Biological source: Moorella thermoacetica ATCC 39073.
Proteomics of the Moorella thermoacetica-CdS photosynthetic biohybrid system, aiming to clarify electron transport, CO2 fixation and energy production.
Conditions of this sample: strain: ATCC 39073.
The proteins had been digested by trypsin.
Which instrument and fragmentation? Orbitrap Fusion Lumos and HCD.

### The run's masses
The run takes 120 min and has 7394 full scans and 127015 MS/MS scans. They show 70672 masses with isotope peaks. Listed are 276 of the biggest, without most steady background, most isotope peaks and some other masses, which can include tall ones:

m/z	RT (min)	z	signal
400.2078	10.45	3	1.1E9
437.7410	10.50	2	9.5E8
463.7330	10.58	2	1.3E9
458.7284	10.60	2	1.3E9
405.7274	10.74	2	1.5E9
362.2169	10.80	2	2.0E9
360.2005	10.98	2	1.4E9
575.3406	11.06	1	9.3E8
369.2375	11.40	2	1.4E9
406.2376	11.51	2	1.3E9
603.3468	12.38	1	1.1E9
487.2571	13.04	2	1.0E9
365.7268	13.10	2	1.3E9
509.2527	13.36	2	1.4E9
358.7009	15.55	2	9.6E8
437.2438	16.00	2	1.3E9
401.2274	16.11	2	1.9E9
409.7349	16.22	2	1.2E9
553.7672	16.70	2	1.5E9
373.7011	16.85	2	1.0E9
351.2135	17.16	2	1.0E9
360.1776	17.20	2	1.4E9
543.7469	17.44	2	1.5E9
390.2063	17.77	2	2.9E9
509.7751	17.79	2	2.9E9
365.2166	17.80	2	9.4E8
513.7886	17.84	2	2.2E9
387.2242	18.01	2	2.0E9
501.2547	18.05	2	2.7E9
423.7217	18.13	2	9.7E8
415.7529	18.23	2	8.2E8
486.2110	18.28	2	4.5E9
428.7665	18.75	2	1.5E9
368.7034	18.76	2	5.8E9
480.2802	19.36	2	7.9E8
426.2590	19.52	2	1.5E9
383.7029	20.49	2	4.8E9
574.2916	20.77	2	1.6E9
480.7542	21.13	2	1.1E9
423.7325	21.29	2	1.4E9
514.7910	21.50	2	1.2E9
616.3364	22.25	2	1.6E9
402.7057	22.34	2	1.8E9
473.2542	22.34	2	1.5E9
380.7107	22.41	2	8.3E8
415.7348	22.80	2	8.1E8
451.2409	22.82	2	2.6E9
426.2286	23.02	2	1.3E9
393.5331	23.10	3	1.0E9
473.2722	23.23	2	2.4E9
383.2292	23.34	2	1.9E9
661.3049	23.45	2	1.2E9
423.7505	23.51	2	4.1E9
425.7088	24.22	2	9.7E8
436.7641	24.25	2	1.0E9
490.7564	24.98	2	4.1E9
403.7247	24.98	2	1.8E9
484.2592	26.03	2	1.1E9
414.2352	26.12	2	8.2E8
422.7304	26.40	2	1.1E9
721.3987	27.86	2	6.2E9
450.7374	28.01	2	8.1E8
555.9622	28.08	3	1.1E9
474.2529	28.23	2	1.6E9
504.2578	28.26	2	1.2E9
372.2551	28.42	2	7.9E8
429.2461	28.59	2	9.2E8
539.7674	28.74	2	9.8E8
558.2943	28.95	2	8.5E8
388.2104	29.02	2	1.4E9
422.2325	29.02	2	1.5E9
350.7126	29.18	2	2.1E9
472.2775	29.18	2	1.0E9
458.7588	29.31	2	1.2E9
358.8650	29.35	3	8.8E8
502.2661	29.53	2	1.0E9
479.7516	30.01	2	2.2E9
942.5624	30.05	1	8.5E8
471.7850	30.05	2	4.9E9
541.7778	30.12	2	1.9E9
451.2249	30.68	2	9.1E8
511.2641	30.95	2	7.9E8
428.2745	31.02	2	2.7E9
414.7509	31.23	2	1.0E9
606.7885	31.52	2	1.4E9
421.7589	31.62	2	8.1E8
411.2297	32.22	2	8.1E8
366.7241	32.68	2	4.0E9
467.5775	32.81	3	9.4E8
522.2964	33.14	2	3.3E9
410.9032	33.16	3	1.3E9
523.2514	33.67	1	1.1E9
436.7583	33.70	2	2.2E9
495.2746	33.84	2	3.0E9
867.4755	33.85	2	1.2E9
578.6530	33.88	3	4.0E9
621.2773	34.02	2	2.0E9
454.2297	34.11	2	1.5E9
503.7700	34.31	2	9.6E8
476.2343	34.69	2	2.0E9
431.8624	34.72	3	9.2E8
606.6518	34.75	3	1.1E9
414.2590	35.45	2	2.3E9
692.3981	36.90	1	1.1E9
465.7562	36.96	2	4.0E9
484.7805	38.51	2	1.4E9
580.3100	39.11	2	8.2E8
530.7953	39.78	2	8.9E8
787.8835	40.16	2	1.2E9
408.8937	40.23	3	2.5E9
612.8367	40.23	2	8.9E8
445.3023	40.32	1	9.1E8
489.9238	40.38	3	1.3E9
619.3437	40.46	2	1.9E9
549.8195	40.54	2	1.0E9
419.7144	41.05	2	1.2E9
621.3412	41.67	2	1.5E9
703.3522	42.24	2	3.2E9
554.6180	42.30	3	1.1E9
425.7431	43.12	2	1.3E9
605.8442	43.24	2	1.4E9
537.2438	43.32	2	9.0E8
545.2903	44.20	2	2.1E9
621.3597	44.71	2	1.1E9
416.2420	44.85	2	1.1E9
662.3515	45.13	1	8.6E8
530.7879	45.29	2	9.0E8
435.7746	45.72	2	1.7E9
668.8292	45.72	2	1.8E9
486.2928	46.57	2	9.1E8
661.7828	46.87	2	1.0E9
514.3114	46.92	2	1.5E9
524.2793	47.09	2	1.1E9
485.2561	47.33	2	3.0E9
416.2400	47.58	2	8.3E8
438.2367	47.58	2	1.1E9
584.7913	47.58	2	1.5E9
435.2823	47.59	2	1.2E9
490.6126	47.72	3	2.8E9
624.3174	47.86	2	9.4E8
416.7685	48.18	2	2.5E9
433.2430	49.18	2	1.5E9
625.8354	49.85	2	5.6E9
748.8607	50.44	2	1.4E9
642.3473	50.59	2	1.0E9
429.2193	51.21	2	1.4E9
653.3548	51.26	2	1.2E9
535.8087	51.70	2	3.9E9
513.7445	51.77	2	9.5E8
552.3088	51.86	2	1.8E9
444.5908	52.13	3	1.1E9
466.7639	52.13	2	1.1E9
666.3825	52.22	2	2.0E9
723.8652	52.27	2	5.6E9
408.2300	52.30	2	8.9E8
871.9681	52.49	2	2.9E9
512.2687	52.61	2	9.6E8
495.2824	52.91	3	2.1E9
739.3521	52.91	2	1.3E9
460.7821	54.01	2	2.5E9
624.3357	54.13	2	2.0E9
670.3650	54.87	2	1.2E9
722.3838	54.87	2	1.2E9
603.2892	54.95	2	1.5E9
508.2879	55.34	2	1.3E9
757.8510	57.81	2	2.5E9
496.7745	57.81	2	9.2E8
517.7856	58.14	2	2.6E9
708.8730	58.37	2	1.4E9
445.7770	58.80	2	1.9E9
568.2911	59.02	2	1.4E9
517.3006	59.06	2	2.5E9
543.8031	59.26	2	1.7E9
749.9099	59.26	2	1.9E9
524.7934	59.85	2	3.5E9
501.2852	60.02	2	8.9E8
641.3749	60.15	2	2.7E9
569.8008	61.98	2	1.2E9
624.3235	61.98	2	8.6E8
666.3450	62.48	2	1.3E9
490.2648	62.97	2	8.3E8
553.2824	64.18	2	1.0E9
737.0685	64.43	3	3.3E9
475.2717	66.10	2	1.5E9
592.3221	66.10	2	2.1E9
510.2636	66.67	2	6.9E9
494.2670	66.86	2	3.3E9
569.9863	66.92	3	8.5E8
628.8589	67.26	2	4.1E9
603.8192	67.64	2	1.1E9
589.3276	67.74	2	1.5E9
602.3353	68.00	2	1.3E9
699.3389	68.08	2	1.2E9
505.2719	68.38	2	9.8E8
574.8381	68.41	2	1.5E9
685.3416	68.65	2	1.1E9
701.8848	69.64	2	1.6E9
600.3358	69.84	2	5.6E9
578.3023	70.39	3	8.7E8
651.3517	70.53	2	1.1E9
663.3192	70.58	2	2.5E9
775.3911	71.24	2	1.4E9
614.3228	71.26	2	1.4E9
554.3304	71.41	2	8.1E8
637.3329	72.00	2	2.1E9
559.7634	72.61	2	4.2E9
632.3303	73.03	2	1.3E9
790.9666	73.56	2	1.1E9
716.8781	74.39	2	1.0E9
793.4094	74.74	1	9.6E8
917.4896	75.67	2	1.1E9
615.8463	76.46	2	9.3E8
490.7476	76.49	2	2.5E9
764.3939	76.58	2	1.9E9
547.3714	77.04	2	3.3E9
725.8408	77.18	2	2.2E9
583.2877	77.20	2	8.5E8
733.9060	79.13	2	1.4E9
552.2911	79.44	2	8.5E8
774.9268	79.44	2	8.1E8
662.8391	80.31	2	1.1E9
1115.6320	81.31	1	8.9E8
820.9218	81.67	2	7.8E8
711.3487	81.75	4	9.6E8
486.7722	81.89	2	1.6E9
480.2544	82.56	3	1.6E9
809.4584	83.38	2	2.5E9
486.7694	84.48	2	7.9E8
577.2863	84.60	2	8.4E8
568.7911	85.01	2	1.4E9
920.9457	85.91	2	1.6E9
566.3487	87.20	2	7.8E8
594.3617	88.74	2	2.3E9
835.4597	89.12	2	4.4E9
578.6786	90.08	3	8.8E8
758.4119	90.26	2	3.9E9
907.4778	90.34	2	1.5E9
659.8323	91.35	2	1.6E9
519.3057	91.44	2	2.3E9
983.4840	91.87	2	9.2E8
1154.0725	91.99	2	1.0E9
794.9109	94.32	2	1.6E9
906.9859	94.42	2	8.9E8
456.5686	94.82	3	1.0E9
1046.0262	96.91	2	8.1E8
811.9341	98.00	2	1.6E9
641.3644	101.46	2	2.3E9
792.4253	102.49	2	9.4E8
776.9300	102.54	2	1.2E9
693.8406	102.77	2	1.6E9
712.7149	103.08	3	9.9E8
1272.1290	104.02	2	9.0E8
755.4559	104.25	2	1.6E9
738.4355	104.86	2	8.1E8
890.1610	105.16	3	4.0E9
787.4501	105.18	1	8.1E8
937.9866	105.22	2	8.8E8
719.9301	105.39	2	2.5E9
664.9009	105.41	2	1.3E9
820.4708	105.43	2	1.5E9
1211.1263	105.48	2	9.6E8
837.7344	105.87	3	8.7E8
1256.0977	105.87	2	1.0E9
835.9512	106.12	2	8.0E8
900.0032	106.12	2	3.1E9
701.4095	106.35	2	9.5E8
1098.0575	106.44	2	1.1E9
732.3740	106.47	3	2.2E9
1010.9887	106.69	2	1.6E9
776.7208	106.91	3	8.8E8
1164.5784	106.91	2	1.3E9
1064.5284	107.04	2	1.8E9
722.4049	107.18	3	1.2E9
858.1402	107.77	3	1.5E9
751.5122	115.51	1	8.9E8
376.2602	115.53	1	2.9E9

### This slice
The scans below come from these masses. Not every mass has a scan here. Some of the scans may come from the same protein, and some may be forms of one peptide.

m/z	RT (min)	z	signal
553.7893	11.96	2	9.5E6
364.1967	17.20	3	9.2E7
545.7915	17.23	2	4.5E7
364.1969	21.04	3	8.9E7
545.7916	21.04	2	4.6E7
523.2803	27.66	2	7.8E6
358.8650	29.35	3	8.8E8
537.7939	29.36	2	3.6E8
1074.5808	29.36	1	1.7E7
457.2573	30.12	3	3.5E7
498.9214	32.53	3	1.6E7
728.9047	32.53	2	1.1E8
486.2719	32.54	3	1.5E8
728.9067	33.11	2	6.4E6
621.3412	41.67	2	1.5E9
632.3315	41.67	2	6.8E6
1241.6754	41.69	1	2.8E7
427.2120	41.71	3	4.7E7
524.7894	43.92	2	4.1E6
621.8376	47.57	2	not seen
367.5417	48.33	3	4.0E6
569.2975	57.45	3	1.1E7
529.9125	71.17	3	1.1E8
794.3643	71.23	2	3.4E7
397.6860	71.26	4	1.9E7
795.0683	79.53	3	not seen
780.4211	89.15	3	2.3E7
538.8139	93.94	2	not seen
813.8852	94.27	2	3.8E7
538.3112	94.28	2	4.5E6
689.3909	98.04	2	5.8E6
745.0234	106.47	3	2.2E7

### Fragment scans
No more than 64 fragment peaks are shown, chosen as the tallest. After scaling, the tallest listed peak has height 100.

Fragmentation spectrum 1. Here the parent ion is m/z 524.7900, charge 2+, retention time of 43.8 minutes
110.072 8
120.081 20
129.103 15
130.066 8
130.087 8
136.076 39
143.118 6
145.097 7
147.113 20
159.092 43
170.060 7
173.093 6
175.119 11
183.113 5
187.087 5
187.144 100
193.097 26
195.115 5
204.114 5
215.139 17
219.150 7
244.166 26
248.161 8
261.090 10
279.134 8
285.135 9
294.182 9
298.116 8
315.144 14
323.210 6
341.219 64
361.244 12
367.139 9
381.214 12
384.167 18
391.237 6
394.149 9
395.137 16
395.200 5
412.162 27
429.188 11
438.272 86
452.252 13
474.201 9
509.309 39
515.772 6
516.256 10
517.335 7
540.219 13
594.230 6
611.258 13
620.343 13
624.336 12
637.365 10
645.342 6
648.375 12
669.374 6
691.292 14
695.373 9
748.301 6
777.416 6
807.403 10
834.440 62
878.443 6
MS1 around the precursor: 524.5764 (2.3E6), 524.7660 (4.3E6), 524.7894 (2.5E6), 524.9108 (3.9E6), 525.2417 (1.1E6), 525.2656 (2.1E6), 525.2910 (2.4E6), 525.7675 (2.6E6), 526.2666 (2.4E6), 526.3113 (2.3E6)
Interpreted peaks: 129.10 y1-H2O; 130.09 y1-NH3; 147.11 y1; 187.14 a2; 215.14 b2; 244.17 a3; 248.16 y2; 361.24 y3; 517.34 y5; 648.38 y6; 777.42 y7; 834.44 y8
Peptide call: TLGEMGVITK
How sure: 99%
Source protein: 2-hydroxyglutaryl-CoA dehydratase, D-component (Moth_1150, Q2RJC5)
Probable second peptide in the scan: GYFHNEEATAASFK, charge 3, m/z 524.58; its peaks: 294.18 y2; 381.21 y3; 452.25 y4; 624.34 y6; 695.37 y7; 748.30 b6

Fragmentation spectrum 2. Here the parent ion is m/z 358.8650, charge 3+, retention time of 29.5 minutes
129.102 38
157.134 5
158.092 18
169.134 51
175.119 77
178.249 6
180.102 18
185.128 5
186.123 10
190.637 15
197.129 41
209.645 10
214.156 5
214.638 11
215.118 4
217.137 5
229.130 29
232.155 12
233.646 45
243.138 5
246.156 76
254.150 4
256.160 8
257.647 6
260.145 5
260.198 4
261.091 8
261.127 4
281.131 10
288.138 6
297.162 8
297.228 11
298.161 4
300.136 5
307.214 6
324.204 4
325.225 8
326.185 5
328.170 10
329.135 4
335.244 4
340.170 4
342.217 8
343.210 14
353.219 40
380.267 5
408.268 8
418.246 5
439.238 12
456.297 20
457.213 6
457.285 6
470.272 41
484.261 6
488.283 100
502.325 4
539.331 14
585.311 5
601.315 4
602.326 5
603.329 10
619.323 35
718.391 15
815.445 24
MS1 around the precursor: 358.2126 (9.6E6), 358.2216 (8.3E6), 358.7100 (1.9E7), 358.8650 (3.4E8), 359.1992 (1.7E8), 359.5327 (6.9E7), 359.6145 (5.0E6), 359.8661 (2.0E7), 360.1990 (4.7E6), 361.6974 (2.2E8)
Interpreted peaks: 157.13 int. LA-CO; 158.09 y1-NH3; 169.13 int. PV-CO; 175.12 y1; 185.13 int. LA; 197.13 int. PV; 229.13 y2-NH3; 246.16 y2; 260.15 b2; 261.09 int. ME; 325.23 int. KPV; 328.17 int. PVM; 340.17 b3-NH3; 342.22 y3-NH3; 439.24 b4-NH3; 457.21 int. PVME; 470.27 y4-H2O; 488.28 y4; 601.32 y5-H2O; 619.32 y5; 718.39 y6; 815.45 y7
Peptide call: MKPVMELAR
How sure: 98%
Source protein: Formate--tetrahydrofolate ligase (fhs, Q2RM91)

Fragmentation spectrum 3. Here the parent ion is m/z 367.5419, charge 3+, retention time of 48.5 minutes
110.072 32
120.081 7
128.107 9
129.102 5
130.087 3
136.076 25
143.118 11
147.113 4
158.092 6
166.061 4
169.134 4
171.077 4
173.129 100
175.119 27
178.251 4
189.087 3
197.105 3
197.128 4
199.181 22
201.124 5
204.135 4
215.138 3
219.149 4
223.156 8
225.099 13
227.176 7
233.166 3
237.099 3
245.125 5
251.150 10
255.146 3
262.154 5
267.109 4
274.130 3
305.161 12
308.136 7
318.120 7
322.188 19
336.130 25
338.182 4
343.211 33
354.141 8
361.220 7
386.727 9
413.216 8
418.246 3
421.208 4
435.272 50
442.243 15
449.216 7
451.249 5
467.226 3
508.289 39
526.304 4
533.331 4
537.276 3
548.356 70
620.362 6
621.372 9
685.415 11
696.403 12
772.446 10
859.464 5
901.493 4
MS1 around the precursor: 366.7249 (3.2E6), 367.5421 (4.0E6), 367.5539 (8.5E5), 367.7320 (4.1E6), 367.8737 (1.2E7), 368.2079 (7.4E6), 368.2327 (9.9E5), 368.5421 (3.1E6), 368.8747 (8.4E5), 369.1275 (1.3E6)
Interpreted peaks: 110.07 imm. H; 129.10 y1-H2O; 130.09 y1-NH3; 136.08 imm. Y; 147.11 y1; 413.22 y3; 508.29 y4-H2O; 526.30 y4; 621.37 y5-H2O; 696.40 y6; 859.46 y7
Peptide call: AGLYGLLHEK
How sure: 98%
Source protein: 2-hydroxyglutaryl-CoA dehydratase, D-component (Moth_1150, Q2RJC5)

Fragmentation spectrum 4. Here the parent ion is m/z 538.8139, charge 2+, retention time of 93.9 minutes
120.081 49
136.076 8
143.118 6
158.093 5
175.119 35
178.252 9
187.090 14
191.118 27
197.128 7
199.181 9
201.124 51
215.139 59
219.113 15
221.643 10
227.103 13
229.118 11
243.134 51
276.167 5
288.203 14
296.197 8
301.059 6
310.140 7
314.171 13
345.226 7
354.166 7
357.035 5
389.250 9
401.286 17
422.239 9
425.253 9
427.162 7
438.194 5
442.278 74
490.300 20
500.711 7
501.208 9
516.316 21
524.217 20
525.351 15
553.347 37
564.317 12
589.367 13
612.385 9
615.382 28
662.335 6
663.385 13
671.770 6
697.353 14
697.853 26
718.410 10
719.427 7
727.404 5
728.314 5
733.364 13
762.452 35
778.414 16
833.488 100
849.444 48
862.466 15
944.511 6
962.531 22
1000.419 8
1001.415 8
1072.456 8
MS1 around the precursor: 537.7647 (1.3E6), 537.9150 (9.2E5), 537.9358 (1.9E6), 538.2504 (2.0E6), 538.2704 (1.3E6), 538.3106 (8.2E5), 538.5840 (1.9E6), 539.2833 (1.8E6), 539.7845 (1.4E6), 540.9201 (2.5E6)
Interpreted peaks: 120.08 imm. F; 158.09 y1-NH3; 175.12 y1; 215.14 a2; 243.13 b2; 288.20 y2; 314.17 b3; 401.29 y3; 516.32 y4; 615.38 y5; 762.45 y6; 833.49 y7; 962.53 y8
Peptide call: LEAFVDLLR with an M+1 precursor
How sure: 99%
Source protein: 2-hydroxyglutaryl-CoA dehydratase, D-component (Moth_1150, Q2RJC5)

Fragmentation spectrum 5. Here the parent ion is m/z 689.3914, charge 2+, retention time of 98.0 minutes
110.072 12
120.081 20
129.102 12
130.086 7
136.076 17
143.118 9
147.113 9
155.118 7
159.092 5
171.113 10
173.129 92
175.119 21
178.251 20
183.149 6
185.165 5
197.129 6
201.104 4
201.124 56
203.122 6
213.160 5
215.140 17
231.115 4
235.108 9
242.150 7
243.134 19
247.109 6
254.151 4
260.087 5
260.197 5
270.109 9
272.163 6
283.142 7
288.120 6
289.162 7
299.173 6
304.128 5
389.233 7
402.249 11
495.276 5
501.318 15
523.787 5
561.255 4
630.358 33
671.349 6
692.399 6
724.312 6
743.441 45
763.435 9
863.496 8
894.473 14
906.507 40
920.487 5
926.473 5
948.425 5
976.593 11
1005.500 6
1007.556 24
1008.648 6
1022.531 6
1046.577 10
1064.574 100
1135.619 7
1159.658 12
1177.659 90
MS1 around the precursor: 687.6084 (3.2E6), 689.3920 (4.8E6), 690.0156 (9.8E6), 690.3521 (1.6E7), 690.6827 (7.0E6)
Interpreted peaks: 136.08 imm. Y; 143.12 int. LG-CO; 171.11 int. LG; 173.13 a2; 175.12 y1; 185.17 int. VL-CO; 201.12 b2; 213.16 int. VL; 215.14 int. LE-CO; 243.13 int. LE; 254.15 int. LGT-H2O; 272.16 int. LGT; 289.16 y2; 402.25 y3; 495.28 y8-H2O++; 501.32 y4; 523.79 y9-H2O++; 630.36 y5; 743.44 y6; 906.51 y7; 1007.56 y8; 1064.57 y9; 1159.66 y10-H2O; 1177.66 y10
Peptide call: TVLGTYLEVLNR
How sure: 99%
Source protein: 2-hydroxyglutaryl-CoA dehydratase, D-component (Moth_1150, Q2RJC5)

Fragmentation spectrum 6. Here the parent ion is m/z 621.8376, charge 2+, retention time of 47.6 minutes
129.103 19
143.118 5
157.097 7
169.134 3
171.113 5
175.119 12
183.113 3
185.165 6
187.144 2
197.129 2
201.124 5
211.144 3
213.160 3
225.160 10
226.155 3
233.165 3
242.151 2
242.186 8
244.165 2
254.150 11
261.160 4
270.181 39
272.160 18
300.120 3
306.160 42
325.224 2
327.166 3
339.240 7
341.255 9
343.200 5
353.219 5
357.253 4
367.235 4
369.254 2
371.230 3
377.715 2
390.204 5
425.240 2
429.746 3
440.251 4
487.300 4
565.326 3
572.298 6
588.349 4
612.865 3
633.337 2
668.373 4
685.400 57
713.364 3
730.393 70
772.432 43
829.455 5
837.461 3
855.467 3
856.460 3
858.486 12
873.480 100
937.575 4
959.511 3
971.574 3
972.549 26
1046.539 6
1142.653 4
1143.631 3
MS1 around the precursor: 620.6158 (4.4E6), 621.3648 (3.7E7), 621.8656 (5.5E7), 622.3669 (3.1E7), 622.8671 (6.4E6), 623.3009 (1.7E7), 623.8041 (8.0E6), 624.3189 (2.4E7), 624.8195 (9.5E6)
Interpreted peaks: nothing assigned
Peptide call: unassigned

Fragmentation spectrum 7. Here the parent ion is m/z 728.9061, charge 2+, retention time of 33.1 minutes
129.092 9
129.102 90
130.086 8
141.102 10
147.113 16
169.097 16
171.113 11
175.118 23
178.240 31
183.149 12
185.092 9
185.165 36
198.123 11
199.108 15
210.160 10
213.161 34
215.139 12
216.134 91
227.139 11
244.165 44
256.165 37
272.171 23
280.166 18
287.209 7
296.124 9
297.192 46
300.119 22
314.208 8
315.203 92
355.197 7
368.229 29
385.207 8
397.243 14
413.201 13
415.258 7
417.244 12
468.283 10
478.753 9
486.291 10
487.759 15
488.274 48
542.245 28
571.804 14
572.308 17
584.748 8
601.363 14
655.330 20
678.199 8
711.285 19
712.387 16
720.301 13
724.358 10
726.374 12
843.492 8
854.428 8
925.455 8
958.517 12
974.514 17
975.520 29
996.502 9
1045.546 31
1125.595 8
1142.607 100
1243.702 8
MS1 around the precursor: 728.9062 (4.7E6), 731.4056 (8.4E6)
Interpreted peaks: 129.10 y1-H2O; 130.09 y1-NH3; 147.11 y1; 185.09 int. PS; 198.12 b2-H2O; 199.11 b2-NH3; 216.13 b2; 287.21 a3; 297.19 b3-H2O; 300.12 int. PSD; 315.20 b3; 355.20 b7-H2O++; 413.20 int. PSDI; 417.24 y4; 488.27 y5; 542.25 int. PSDIE; 571.80 y11++; 572.31 y11++ 13C; 601.36 y6; 655.33 int. PSDIEI; 712.39 y7-H2O; 843.49 y8; 958.52 y9; 1045.55 y10; 1125.60 y11-NH3; 1142.61 y11
Peptide call: SKVPSDIEIAQAAK
How sure: 99%
Source protein: Formate--tetrahydrofolate ligase (fhs, Q2RM91)

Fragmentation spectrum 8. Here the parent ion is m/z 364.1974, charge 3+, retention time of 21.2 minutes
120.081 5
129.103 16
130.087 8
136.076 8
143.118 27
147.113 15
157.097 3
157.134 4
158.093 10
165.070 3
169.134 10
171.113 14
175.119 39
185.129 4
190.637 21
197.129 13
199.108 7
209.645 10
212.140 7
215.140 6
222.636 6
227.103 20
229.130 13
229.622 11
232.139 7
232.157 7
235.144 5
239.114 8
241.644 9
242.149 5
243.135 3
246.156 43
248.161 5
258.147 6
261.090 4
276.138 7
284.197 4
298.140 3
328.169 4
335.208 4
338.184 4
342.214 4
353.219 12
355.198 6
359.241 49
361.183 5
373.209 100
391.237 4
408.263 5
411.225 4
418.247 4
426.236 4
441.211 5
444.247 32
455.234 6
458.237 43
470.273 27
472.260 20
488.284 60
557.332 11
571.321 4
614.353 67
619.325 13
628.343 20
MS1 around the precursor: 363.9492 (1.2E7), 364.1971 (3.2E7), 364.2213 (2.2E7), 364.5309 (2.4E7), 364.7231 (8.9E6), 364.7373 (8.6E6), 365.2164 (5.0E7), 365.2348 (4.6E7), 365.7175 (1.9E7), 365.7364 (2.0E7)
Against scan 2, this peptide measures about 16.00 Da heavier. Recurring here: that scan's y1, y2, y4 and y5. Moved by the same mass: that scan's b2 to 276.14.
Interpreted peaks: 158.09 y1-NH3; 175.12 y1; 212.14 b2-CH4SO; 229.13 y2-NH3; 246.16 y2; 276.14 b2; 328.17 int. PVM; 342.21 y3-NH3; 359.24 y3; 408.26 b4-CH4SO; 455.23 b4-NH3; 470.27 y4-H2O; 472.26 b4; 488.28 y4; 619.33 y5
Peptide call: M(+15.99)KPVMELAR
How sure: 99%
Source protein: Formate--tetrahydrofolate ligase (fhs, Q2RM91)
Probable second peptide in the scan: LGLAPEK, charge 2, m/z 364.22; its peaks: 147.11 y1; 171.11 b2; 284.20 b3; 373.21 y3; 444.25 y4; 557.33 y5; 614.35 y6

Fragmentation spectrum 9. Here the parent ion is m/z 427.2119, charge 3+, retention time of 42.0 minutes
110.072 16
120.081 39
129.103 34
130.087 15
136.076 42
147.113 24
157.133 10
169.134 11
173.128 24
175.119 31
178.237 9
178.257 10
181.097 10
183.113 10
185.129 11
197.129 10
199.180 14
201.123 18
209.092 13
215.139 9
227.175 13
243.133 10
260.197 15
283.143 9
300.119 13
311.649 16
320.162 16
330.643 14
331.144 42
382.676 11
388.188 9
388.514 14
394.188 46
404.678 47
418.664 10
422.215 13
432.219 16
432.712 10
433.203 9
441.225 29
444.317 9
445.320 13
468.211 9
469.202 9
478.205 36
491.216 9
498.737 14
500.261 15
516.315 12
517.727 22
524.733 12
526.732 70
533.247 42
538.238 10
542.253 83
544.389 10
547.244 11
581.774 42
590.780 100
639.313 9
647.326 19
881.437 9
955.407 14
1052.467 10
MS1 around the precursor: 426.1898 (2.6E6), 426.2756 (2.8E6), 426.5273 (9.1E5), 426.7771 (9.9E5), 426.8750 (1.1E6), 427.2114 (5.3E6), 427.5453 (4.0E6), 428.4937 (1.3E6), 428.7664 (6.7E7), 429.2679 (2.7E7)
Interpreted peaks: nothing assigned
Peptide call: none found

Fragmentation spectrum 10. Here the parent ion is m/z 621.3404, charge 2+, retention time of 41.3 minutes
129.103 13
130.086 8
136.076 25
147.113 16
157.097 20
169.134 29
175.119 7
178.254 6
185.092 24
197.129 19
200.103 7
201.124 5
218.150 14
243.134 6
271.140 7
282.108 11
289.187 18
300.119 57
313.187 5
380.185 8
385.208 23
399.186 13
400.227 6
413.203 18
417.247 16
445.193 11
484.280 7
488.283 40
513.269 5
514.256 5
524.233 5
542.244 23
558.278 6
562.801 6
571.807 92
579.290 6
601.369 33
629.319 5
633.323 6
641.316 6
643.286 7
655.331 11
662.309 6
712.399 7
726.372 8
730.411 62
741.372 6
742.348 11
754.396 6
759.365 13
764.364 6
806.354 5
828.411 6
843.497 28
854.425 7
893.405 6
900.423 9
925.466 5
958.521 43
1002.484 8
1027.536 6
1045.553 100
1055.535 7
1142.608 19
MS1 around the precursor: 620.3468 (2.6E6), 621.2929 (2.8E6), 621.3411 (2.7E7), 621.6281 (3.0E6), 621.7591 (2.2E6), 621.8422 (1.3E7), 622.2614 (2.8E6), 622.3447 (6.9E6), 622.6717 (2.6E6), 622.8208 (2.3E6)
Relative to scan 7, this peptide measures about 215.13 Da lighter. Recurring here: that scan's y4, y5, y6, y8, y9, y10, y11 and y11++.
Interpreted peaks: 129.10 y1-H2O; 130.09 y1-NH3; 147.11 y1; 157.10 int. PS-CO; 169.13 a2; 185.09 int. PS; 197.13 b2; 200.10 int. AQ; 201.12 y2-NH3; 218.15 y2; 243.13 int. IE; 271.14 int. AQA; 282.11 int. PSD-H2O; 289.19 y3; 300.12 int. PSD; 313.19 int. IAQ; 399.19 b4; 413.20 int. PSDI; 417.25 y4; 445.19 int. SDIE; 488.28 y5; 542.24 int. PSDIE; 562.80 y11-H2O++; 571.81 y11++; 601.37 y6; 641.32 b6; 655.33 int. PSDIEI; 712.40 y7-H2O; 730.41 y7; 754.40 b7; 843.50 y8; 958.52 y9; 1027.54 y10-H2O; 1045.55 y10; 1142.61 y11
Peptide call: VPSDIEIAQAAK
How sure: 99%
Source protein: Formate--tetrahydrofolate ligase (fhs, Q2RM91)

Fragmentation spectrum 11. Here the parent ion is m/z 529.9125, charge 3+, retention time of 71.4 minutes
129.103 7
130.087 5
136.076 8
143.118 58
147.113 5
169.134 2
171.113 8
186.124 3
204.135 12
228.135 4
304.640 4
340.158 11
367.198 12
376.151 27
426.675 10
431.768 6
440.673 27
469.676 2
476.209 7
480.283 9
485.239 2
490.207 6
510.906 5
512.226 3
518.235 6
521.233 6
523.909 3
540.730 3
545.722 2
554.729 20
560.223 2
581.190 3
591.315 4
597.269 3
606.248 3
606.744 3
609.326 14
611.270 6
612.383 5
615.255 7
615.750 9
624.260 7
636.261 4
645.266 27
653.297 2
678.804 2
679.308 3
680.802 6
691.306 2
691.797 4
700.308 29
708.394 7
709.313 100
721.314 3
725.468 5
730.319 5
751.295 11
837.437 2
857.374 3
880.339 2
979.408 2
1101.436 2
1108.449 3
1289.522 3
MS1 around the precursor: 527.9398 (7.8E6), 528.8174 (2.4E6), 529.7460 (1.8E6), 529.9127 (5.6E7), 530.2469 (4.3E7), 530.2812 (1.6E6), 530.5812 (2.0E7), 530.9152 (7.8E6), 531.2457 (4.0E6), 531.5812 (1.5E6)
Interpreted peaks: 129.10 y1-H2O; 130.09 y1-NH3; 136.08 imm. Y; 143.12 a2; 147.11 y1; 171.11 b2; 186.12 y2-H2O; 204.14 y2; 228.14 b3; 367.20 y3; 480.28 y4; 510.91 y13+++; 523.91 p-H2O+++; 591.32 y5-H2O; 609.33 y5; 615.26 y10-H2O++; 615.75 y10-NH3++; 624.26 y10++; 680.80 y11++; 700.31 y12-H2O++; 708.39 y6; 709.31 y12++; 751.30 b7; 837.44 y7; 880.34 b8; 979.41 b9; 1101.44 y9-H2O; 1108.45 b10
Peptide call: GLGIQEDEVELYGK and a calcium ion in place of two protons (+37.947 Da), position not fixed by the fragments
How sure: 90%
Source protein: Formate--tetrahydrofolate ligase (fhs, Q2RM91)

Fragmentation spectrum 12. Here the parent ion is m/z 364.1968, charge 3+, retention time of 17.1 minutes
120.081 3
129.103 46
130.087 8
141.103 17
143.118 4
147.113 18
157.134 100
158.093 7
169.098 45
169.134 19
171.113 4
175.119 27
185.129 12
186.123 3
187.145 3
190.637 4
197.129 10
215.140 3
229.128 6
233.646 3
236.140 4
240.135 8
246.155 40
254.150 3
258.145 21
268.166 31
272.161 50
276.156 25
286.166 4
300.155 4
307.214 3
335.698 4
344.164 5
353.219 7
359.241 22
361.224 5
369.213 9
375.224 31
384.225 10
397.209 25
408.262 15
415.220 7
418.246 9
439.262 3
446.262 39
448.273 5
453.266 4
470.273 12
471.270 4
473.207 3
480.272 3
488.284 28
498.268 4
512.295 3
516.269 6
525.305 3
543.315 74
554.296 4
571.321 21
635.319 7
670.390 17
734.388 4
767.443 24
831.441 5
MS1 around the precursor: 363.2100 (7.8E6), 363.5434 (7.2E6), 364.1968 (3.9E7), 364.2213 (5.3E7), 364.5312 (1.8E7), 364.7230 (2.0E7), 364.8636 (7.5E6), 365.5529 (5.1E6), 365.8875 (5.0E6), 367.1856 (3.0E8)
Same precursor as scan 8, but 4 min earlier. A modification may sit on another residue here, which would move the fragments between the two sites. Shared peaks include that scan's y1, y2, y3 and y4.
Interpreted peaks: 158.09 y1-NH3; 175.12 y1; 229.13 y2-NH3; 246.16 y2; 359.24 y3; 448.27 y8-CH4SO++; 470.27 y4-H2O; 471.27 y8-H2O++; 480.27 y8++; 488.28 y4; 571.32 y5-CH4SO; 635.32 y5; 670.39 y6-CH4SO; 734.39 y6; 767.44 y7-CH4SO; 831.44 y7
Peptide call: MKPVM(+15.99)ELAR
How sure: 99%
Source protein: Formate--tetrahydrofolate ligase (fhs, Q2RM91)

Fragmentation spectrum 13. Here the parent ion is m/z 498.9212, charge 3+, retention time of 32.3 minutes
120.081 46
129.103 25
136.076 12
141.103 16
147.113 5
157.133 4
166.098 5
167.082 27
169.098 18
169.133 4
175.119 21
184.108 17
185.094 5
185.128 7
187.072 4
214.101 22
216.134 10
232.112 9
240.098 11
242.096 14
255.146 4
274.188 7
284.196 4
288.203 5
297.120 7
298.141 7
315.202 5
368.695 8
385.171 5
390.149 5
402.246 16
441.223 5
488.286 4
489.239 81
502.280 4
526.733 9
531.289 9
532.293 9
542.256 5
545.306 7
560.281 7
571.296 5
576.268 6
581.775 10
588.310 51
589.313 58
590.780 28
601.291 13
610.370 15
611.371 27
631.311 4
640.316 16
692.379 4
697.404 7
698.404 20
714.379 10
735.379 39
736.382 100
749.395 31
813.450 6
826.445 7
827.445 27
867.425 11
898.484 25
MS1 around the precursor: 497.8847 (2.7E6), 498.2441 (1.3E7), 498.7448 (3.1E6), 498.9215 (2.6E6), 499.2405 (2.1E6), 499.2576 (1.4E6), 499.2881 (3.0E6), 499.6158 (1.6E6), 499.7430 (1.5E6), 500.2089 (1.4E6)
Interpreted peaks: 129.10 y1-H2O; 147.11 y1; 216.13 b2; 315.20 b3; 441.22 y8++; 488.29 y5; 542.26 y10++; 581.78 y11-H2O++; 590.78 y11++; 631.31 y12-H2O++; 640.32 y12++
Peptide call: SKVPSDIEIAQAAK, carrying a calcium ion in place of two protons (+37.947 Da) at an undetermined site
How sure: 40%
Alternative assignments: none of these [60%]
Source protein: Formate--tetrahydrofolate ligase (fhs, Q2RM91), if the peptide is right

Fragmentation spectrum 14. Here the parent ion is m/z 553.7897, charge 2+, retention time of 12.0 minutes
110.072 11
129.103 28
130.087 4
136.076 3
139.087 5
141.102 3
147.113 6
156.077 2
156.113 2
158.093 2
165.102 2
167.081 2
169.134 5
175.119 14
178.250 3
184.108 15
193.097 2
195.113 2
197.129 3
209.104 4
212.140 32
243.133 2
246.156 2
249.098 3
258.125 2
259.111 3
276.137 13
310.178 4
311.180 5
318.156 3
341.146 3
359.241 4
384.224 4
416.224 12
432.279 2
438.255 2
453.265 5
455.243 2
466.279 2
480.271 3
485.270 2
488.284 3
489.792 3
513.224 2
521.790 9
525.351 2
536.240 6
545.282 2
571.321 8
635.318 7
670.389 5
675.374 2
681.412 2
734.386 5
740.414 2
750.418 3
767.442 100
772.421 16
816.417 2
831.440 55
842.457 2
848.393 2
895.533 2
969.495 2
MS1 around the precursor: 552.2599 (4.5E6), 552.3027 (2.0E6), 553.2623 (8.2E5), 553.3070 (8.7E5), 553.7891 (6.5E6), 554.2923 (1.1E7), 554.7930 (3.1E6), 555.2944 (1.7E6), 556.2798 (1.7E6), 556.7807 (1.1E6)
Against scan 8, the neutral mass is about 15.99 Da heavier. Recurring here: scan 8's b2, y1, y2, y3 and y4. Moved by the same mass: scan 8's y5 to 635.32.
Interpreted peaks: 158.09 y1-NH3; 175.12 y1; 212.14 b2-CH4SO; 246.16 y2; 258.13 b2-H2O; 259.11 b2-NH3; 276.14 b2; 359.24 y3; 384.22 y7-CH4SO++; 416.22 y7++; 480.27 y8++; 488.28 y4; 521.79 p-CH4SO++; 571.32 y5-CH4SO; 635.32 y5; 670.39 y6-CH4SO; 734.39 y6; 767.44 y7-CH4SO; 831.44 y7; 895.53 y8-CH4SO
Peptide call: M(+15.99)KPVM(+15.99)ELAR
How sure: 99%
Source protein: Formate--tetrahydrofolate ligase (fhs, Q2RM91)

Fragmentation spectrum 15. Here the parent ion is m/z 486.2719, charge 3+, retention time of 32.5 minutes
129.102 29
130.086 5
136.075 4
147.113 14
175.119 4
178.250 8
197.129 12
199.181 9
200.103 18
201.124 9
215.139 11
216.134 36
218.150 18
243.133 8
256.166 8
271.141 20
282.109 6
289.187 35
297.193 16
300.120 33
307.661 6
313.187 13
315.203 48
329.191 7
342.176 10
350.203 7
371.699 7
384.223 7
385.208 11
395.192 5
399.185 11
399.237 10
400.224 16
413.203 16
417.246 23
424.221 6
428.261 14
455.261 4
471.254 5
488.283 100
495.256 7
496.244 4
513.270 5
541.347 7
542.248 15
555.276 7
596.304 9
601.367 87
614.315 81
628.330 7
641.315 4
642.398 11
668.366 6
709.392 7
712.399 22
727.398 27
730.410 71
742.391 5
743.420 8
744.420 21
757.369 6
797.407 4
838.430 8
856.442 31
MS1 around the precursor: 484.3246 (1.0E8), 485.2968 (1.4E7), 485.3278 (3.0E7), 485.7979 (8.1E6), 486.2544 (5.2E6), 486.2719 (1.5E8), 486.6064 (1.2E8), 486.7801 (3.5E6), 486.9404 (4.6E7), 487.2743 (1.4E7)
The same neutral mass as scan 7, at another charge. Recurring here: scan 7's b2, b3, y1, y4, y5 and y6.
Interpreted peaks: 129.10 y1-H2O; 130.09 y1-NH3; 147.11 y1; 197.13 int. VP; 200.10 int. AQ; 201.12 y2-NH3; 215.14 int. IE-CO; 216.13 b2; 218.15 y2; 243.13 int. IE; 271.14 int. AQA; 282.11 int. PSD-H2O; 289.19 y3; 297.19 b3-H2O; 300.12 int. PSD; 307.66 b6++; 313.19 int. IAQ; 315.20 b3; 342.18 int. AQAA; 384.22 int. IAQA; 399.19 int. VPSD; 399.24 y4-H2O; 400.22 y4-NH3; 413.20 int. PSDI; 417.25 y4; 471.25 y5-NH3; 488.28 y5; 542.25 int. PSDIE; 596.30 b6-H2O; 601.37 y6; 614.32 b6; 709.39 b7-H2O; 712.40 y7-H2O; 727.40 b7; 730.41 y7; 838.43 b8-H2O; 856.44 b8
Peptide call: SKVPSDIEIAQAAK
How sure: 99%
Source protein: Formate--tetrahydrofolate ligase (fhs, Q2RM91)

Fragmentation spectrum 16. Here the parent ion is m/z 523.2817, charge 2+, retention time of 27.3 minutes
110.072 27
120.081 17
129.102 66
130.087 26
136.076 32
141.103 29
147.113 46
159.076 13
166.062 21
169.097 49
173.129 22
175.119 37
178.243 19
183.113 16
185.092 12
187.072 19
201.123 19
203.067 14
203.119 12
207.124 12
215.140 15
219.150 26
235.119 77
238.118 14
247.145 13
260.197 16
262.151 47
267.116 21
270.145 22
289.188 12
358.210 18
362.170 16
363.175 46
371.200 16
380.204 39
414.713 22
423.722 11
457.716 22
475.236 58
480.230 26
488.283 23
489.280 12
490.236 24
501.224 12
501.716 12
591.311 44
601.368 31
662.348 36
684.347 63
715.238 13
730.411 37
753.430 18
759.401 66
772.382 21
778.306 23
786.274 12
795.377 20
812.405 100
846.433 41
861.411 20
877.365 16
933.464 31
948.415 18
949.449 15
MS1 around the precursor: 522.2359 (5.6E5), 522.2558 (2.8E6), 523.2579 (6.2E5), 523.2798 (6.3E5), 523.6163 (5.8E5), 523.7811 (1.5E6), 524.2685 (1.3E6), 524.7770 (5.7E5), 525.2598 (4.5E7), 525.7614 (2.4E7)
Against scan 10, this peptide measures about 196.12 Da lighter. The peaks in common include scan 10's y1, y3, y5, y6 and y7. Moved by the same mass: that scan's b4 to 203.07 (b2 here).
Interpreted peaks: 129.10 y1-H2O; 130.09 y1-NH3; 147.11 y1; 201.12 y2-NH3; 203.07 b2; 289.19 y3; 488.28 y5; 601.37 y6; 730.41 y7
Peptide call: SDIEIAQAAK
How sure: 90%
Source protein: Formate--tetrahydrofolate ligase (fhs, Q2RM91)

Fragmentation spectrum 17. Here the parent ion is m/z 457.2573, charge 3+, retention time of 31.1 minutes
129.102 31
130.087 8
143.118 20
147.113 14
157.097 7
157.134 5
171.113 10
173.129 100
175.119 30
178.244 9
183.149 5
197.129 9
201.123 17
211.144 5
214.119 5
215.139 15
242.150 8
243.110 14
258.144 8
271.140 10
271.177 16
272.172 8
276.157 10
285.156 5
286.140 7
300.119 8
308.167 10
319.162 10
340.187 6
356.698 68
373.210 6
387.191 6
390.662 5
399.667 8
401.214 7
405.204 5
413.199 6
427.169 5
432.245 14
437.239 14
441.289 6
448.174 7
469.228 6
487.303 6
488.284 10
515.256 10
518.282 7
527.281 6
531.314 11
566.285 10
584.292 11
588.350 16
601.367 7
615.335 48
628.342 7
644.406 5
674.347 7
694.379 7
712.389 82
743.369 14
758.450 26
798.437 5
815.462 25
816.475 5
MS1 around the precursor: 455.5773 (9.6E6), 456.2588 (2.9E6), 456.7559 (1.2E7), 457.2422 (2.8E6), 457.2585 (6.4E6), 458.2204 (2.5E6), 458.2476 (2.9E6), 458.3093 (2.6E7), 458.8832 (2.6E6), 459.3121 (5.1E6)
Compared with scan 15, the neutral mass is about 87.04 Da lighter. Shared peaks include scan 15's y1, y5 and y6. Moved by the same mass: that scan's b6 to 527.28 (b5 here).
Interpreted peaks: 129.10 y1-H2O; 130.09 y1-NH3; 147.11 y1; 201.12 y2-NH3; 211.14 b2-NH3; 271.14 int. AQA; 271.18 y3-H2O; 300.12 int. PSD; 356.70 y7-H2O++; 488.28 y5; 527.28 b5; 601.37 y6; 712.39 y7-H2O
Peptide call: KVPSDIEIAQAAK
How sure: 50%
Alternative assignments: none of these [50%]
Source protein: Formate--tetrahydrofolate ligase (fhs, Q2RM91), if the peptide is right

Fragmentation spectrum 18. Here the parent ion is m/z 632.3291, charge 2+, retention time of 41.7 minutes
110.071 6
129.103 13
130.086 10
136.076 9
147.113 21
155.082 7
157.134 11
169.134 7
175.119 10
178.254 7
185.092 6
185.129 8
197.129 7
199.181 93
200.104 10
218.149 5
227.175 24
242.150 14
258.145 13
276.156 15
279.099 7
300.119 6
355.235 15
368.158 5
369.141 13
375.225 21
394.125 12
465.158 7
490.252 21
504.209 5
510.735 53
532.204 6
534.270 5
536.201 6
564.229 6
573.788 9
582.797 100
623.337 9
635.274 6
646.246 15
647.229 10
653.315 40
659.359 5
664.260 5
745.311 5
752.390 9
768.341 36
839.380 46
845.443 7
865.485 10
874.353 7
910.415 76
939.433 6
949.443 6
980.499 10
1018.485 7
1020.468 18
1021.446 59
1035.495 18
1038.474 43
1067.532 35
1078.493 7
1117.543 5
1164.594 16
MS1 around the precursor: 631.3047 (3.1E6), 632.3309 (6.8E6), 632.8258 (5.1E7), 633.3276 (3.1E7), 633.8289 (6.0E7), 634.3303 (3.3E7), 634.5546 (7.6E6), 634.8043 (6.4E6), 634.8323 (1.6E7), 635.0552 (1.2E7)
Against scan 10, the neutral mass is about 21.98 Da heavier. Shared peaks include scan 10's b2, y1 and y2. Shifted by that mass, divided by the ion's charge: that scan's y7 to 752.39, y9 to 980.50, y10 to 1067.53, y11 to 1164.59, y11++ to 582.80.
Interpreted peaks: 129.10 y1-H2O; 130.09 y1-NH3; 147.11 y1; 169.13 a2; 197.13 b2; 218.15 y2; 300.12 int. PSD; 534.27 y10++; 564.23 int. PSDIE(+21.98); 573.79 y11-H2O++; 582.80 y11++; 752.39 y7; 980.50 y9; 1067.53 y10; 1117.54 b11; 1164.59 y11
Peptide call: VPSDIEIAQAAK with a sodium ion in place of a proton (+21.982 Da); the site is not settled
How sure: 90%
Source protein: Formate--tetrahydrofolate ligase (fhs, Q2RM91)

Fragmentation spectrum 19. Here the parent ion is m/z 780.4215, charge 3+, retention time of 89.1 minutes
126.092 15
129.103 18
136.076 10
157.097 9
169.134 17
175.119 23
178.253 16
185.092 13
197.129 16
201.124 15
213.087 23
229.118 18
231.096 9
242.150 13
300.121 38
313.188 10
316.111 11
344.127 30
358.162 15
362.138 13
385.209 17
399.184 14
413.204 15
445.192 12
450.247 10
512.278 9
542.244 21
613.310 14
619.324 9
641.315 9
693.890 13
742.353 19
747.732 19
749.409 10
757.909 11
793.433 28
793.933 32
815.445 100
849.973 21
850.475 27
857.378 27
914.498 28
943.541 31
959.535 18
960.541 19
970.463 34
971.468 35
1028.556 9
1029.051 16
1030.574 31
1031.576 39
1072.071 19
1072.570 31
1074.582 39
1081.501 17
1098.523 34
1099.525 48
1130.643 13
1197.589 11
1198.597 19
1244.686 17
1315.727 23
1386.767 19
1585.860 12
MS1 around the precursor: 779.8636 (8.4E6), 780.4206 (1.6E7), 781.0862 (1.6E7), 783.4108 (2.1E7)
Compared with scan 10, the neutral mass is about 1097.58 Da heavier. The peaks in common include scan 10's b2, b4 and b6. Moved by the same mass: scan 10's y1 to 1244.69 (y10 here), y2 to 1315.73 (y11 here), y3 to 1386.77 (y12 here), y5 to 1585.86 (y14 here).
Interpreted peaks: 126.09 imm. K(ac)-NH3; 169.13 a2; 175.12 y1; 197.13 b2; 300.12 int. PSD; 313.19 int. IAQ; 358.16 int. DIE; 399.18 b4; 413.20 int. PSDI; 445.19 int. SDIE; 512.28 b5; 542.24 int. PSDIE; 619.32 y5; 641.32 b6; 693.89 y12++; 749.41 y13-NH3++; 757.91 y13++; 793.43 y14++; 793.93 y14++ 13C; 815.45 y7; 849.97 y15++; 850.48 y15++ 13C; 914.50 y16++; 943.54 y8; 1028.56 y18++; 1029.05 y18++ 13C; 1072.07 y19++; 1072.57 y19++ 13C; 1074.58 y9; 1244.69 y10; 1315.73 y11; 1386.77 y12; 1585.86 y14
Peptide call: VPSDIEIAQAAK(+42.01)MKPVMELAR
How sure: 90%
Source protein: Formate--tetrahydrofolate ligase (fhs, Q2RM91)

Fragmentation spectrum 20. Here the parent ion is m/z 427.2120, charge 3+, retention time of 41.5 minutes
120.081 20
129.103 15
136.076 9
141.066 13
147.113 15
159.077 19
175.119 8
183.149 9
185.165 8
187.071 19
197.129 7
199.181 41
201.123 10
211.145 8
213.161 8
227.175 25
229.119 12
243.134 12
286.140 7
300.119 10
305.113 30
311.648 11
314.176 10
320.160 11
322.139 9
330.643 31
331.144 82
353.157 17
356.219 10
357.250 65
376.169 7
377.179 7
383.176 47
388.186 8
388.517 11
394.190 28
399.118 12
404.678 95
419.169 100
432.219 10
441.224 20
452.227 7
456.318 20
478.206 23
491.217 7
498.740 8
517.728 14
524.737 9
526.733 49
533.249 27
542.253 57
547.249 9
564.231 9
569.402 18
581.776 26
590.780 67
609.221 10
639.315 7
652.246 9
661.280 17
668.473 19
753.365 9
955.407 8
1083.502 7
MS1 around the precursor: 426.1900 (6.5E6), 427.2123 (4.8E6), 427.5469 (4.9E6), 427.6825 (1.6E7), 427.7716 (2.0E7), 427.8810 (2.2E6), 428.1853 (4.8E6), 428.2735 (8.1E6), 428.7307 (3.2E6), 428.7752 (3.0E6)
Interpreted peaks: nothing assigned
Peptide call: no peptide assigned

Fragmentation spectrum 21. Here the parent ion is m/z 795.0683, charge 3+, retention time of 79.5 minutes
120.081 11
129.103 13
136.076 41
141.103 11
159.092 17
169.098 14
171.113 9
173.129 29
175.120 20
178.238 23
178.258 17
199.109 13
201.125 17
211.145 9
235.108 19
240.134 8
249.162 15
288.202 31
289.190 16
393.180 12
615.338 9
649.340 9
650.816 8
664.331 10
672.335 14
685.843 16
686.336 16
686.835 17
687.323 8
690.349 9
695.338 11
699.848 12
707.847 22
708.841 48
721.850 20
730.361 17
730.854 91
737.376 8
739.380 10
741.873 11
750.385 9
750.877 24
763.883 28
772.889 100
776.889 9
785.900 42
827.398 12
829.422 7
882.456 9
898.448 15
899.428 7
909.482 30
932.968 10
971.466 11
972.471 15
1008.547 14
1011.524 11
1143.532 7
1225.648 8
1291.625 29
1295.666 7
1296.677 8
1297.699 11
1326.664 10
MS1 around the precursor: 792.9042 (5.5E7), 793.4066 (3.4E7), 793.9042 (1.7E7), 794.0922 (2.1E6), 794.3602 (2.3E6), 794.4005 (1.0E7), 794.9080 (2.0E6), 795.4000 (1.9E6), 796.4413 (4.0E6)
Interpreted peaks: 136.08 imm. Y; 173.13 a2; 175.12 y1; 201.13 b2; 288.20 y2; 672.34 y6-H2O; 690.35 y6; 827.40 y7; 898.45 y8; 1011.52 y9; 1326.66 y12
Peptide call: SIYLTNYTTTDVLAHGTEDIR
How sure: 90%
Source protein: 2-hydroxyglutaryl-CoA dehydratase, D-component (Moth_1150, Q2RJC5)

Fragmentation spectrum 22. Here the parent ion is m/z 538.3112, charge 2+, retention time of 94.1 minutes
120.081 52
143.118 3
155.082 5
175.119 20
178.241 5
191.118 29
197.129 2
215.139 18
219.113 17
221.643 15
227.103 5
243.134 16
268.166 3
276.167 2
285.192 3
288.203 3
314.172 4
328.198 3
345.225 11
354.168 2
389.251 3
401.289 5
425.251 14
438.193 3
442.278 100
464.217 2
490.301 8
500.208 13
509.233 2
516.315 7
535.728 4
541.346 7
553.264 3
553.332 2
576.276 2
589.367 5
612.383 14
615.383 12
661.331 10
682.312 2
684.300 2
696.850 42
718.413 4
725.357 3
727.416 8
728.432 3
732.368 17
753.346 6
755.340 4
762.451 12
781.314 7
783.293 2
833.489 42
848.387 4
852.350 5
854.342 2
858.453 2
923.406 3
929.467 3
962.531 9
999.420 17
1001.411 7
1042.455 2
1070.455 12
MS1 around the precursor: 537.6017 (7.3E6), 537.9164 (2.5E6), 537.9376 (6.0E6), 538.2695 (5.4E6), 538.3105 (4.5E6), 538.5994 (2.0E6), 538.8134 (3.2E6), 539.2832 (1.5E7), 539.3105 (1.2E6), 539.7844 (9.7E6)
Interpreted peaks: 120.08 imm. F; 175.12 y1; 215.14 a2; 243.13 b2; 288.20 y2; 314.17 b3; 401.29 y3; 516.32 y4; 615.38 y5; 762.45 y6; 833.49 y7; 962.53 y8
Peptide call: LEAFVDLLR
How sure: 99%
Source protein: 2-hydroxyglutaryl-CoA dehydratase, D-component (Moth_1150, Q2RJC5)

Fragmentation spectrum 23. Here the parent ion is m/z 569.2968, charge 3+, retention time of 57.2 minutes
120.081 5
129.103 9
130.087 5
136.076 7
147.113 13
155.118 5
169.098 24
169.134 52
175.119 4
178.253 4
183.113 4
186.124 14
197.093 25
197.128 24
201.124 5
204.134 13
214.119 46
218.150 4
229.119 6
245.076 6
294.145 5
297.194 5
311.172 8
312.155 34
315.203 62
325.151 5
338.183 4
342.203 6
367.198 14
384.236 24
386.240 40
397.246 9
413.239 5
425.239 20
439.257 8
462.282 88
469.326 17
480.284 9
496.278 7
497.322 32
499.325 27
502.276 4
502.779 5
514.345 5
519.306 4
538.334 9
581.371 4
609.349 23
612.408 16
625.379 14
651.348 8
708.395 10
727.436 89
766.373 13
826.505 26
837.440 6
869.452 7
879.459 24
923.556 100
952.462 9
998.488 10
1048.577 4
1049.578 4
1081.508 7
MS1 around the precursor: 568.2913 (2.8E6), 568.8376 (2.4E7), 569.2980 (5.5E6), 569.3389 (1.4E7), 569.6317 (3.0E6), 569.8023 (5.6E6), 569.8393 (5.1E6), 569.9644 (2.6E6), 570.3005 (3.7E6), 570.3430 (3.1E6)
Relative to scan 11, this peptide measures about 118.15 Da heavier. The peaks in common include that scan's y1, y2, y3, y4, y6 and y7. Shifted by that mass: scan 11's b7 to 869.45 (b8 here), b8 to 998.49 (b9 here).
Interpreted peaks: 129.10 y1-H2O; 130.09 y1-NH3; 136.08 imm. Y; 147.11 y1; 186.12 y2-H2O; 204.13 y2; 367.20 y3; 384.24 b4; 469.33 a5; 480.28 y4; 497.32 b5; 625.38 b6; 708.40 y6; 837.44 y7; 869.45 b8; 952.46 y8; 998.49 b9; 1081.51 y9
Peptide call: RGLGIQEDEVELYGK
How sure: 99%
Source protein: Formate--tetrahydrofolate ligase (fhs, Q2RM91)

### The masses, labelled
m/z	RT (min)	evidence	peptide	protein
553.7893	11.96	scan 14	M(+15.99)KPVM(+15.99)ELAR	fhs
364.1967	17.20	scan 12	MKPVM(+15.99)ELAR	fhs
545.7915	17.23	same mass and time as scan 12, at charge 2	MKPVM(+15.99)ELAR	fhs
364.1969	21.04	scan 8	M(+15.99)KPVMELAR	fhs
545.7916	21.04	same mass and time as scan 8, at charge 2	M(+15.99)KPVMELAR	fhs
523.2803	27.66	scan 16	SDIEIAQAAK	fhs
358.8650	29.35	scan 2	MKPVMELAR	fhs
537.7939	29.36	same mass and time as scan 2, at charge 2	MKPVMELAR	fhs
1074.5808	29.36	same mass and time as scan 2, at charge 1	MKPVMELAR	fhs
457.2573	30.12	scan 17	KVPSDIEIAQAAK (uncertain)	fhs, if the peptide is right
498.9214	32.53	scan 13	SKVPSDIEIAQAAK with a calcium ion in place of two protons (+37.947 Da); the site is not settled (only a guess)	fhs, if the peptide is right
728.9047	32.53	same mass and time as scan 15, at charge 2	SKVPSDIEIAQAAK	fhs
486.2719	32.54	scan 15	SKVPSDIEIAQAAK	fhs
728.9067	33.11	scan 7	SKVPSDIEIAQAAK	fhs
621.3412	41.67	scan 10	VPSDIEIAQAAK	fhs
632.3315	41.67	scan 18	VPSDIEIAQAAK plus a sodium ion in place of a proton (+21.982 Da), site not determined	fhs
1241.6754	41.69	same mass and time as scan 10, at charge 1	VPSDIEIAQAAK	fhs
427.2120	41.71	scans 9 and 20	unknown	-
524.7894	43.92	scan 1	TLGEMGVITK	2-hydroxyglutaryl-CoA dehydratase, D-component (Q2RJC5)
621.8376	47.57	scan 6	unknown	-
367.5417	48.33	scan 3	AGLYGLLHEK	2-hydroxyglutaryl-CoA dehydratase, D-component (Q2RJC5)
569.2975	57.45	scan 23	RGLGIQEDEVELYGK	fhs
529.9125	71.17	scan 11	GLGIQEDEVELYGK and a calcium ion in place of two protons (+37.947 Da), position not fixed by the fragments	fhs
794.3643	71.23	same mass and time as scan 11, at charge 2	GLGIQEDEVELYGK with a calcium ion in place of two protons (+37.947 Da); the site is not settled	fhs
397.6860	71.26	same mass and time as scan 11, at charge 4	GLGIQEDEVELYGK with a calcium ion in place of two protons (+37.947 Da); the site is not settled	fhs
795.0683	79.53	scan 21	SIYLTNYTTTDVLAHGTEDIR	2-hydroxyglutaryl-CoA dehydratase, D-component (Q2RJC5)
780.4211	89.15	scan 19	VPSDIEIAQAAK(+42.01)MKPVMELAR	fhs
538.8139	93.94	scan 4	LEAFVDLLR with an M+1 precursor	2-hydroxyglutaryl-CoA dehydratase, D-component (Q2RJC5)
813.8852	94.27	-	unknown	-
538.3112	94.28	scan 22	LEAFVDLLR	2-hydroxyglutaryl-CoA dehydratase, D-component (Q2RJC5)
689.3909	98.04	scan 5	TVLGTYLEVLNR	2-hydroxyglutaryl-CoA dehydratase, D-component (Q2RJC5)
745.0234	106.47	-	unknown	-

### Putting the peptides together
- Scans 1, 3, 4, 5, 21 and 22: 5 peptides of 2-hydroxyglutaryl-CoA dehydratase, D-component (Moth_1150, Q2RJC5). These scans cover residues 55-66, 82-91, 233-242, 244-264 and 344-352 of its 370 residues.
- Scans 2, 7, 8, 10, 11, 12, 14, 15, 16, 18, 19 and 23: 7 peptides of Formate--tetrahydrofolate ligase (fhs, Q2RM91). These scans cover residues 2-38 of its 559 residues. Scans 13 and 17 may belong here too.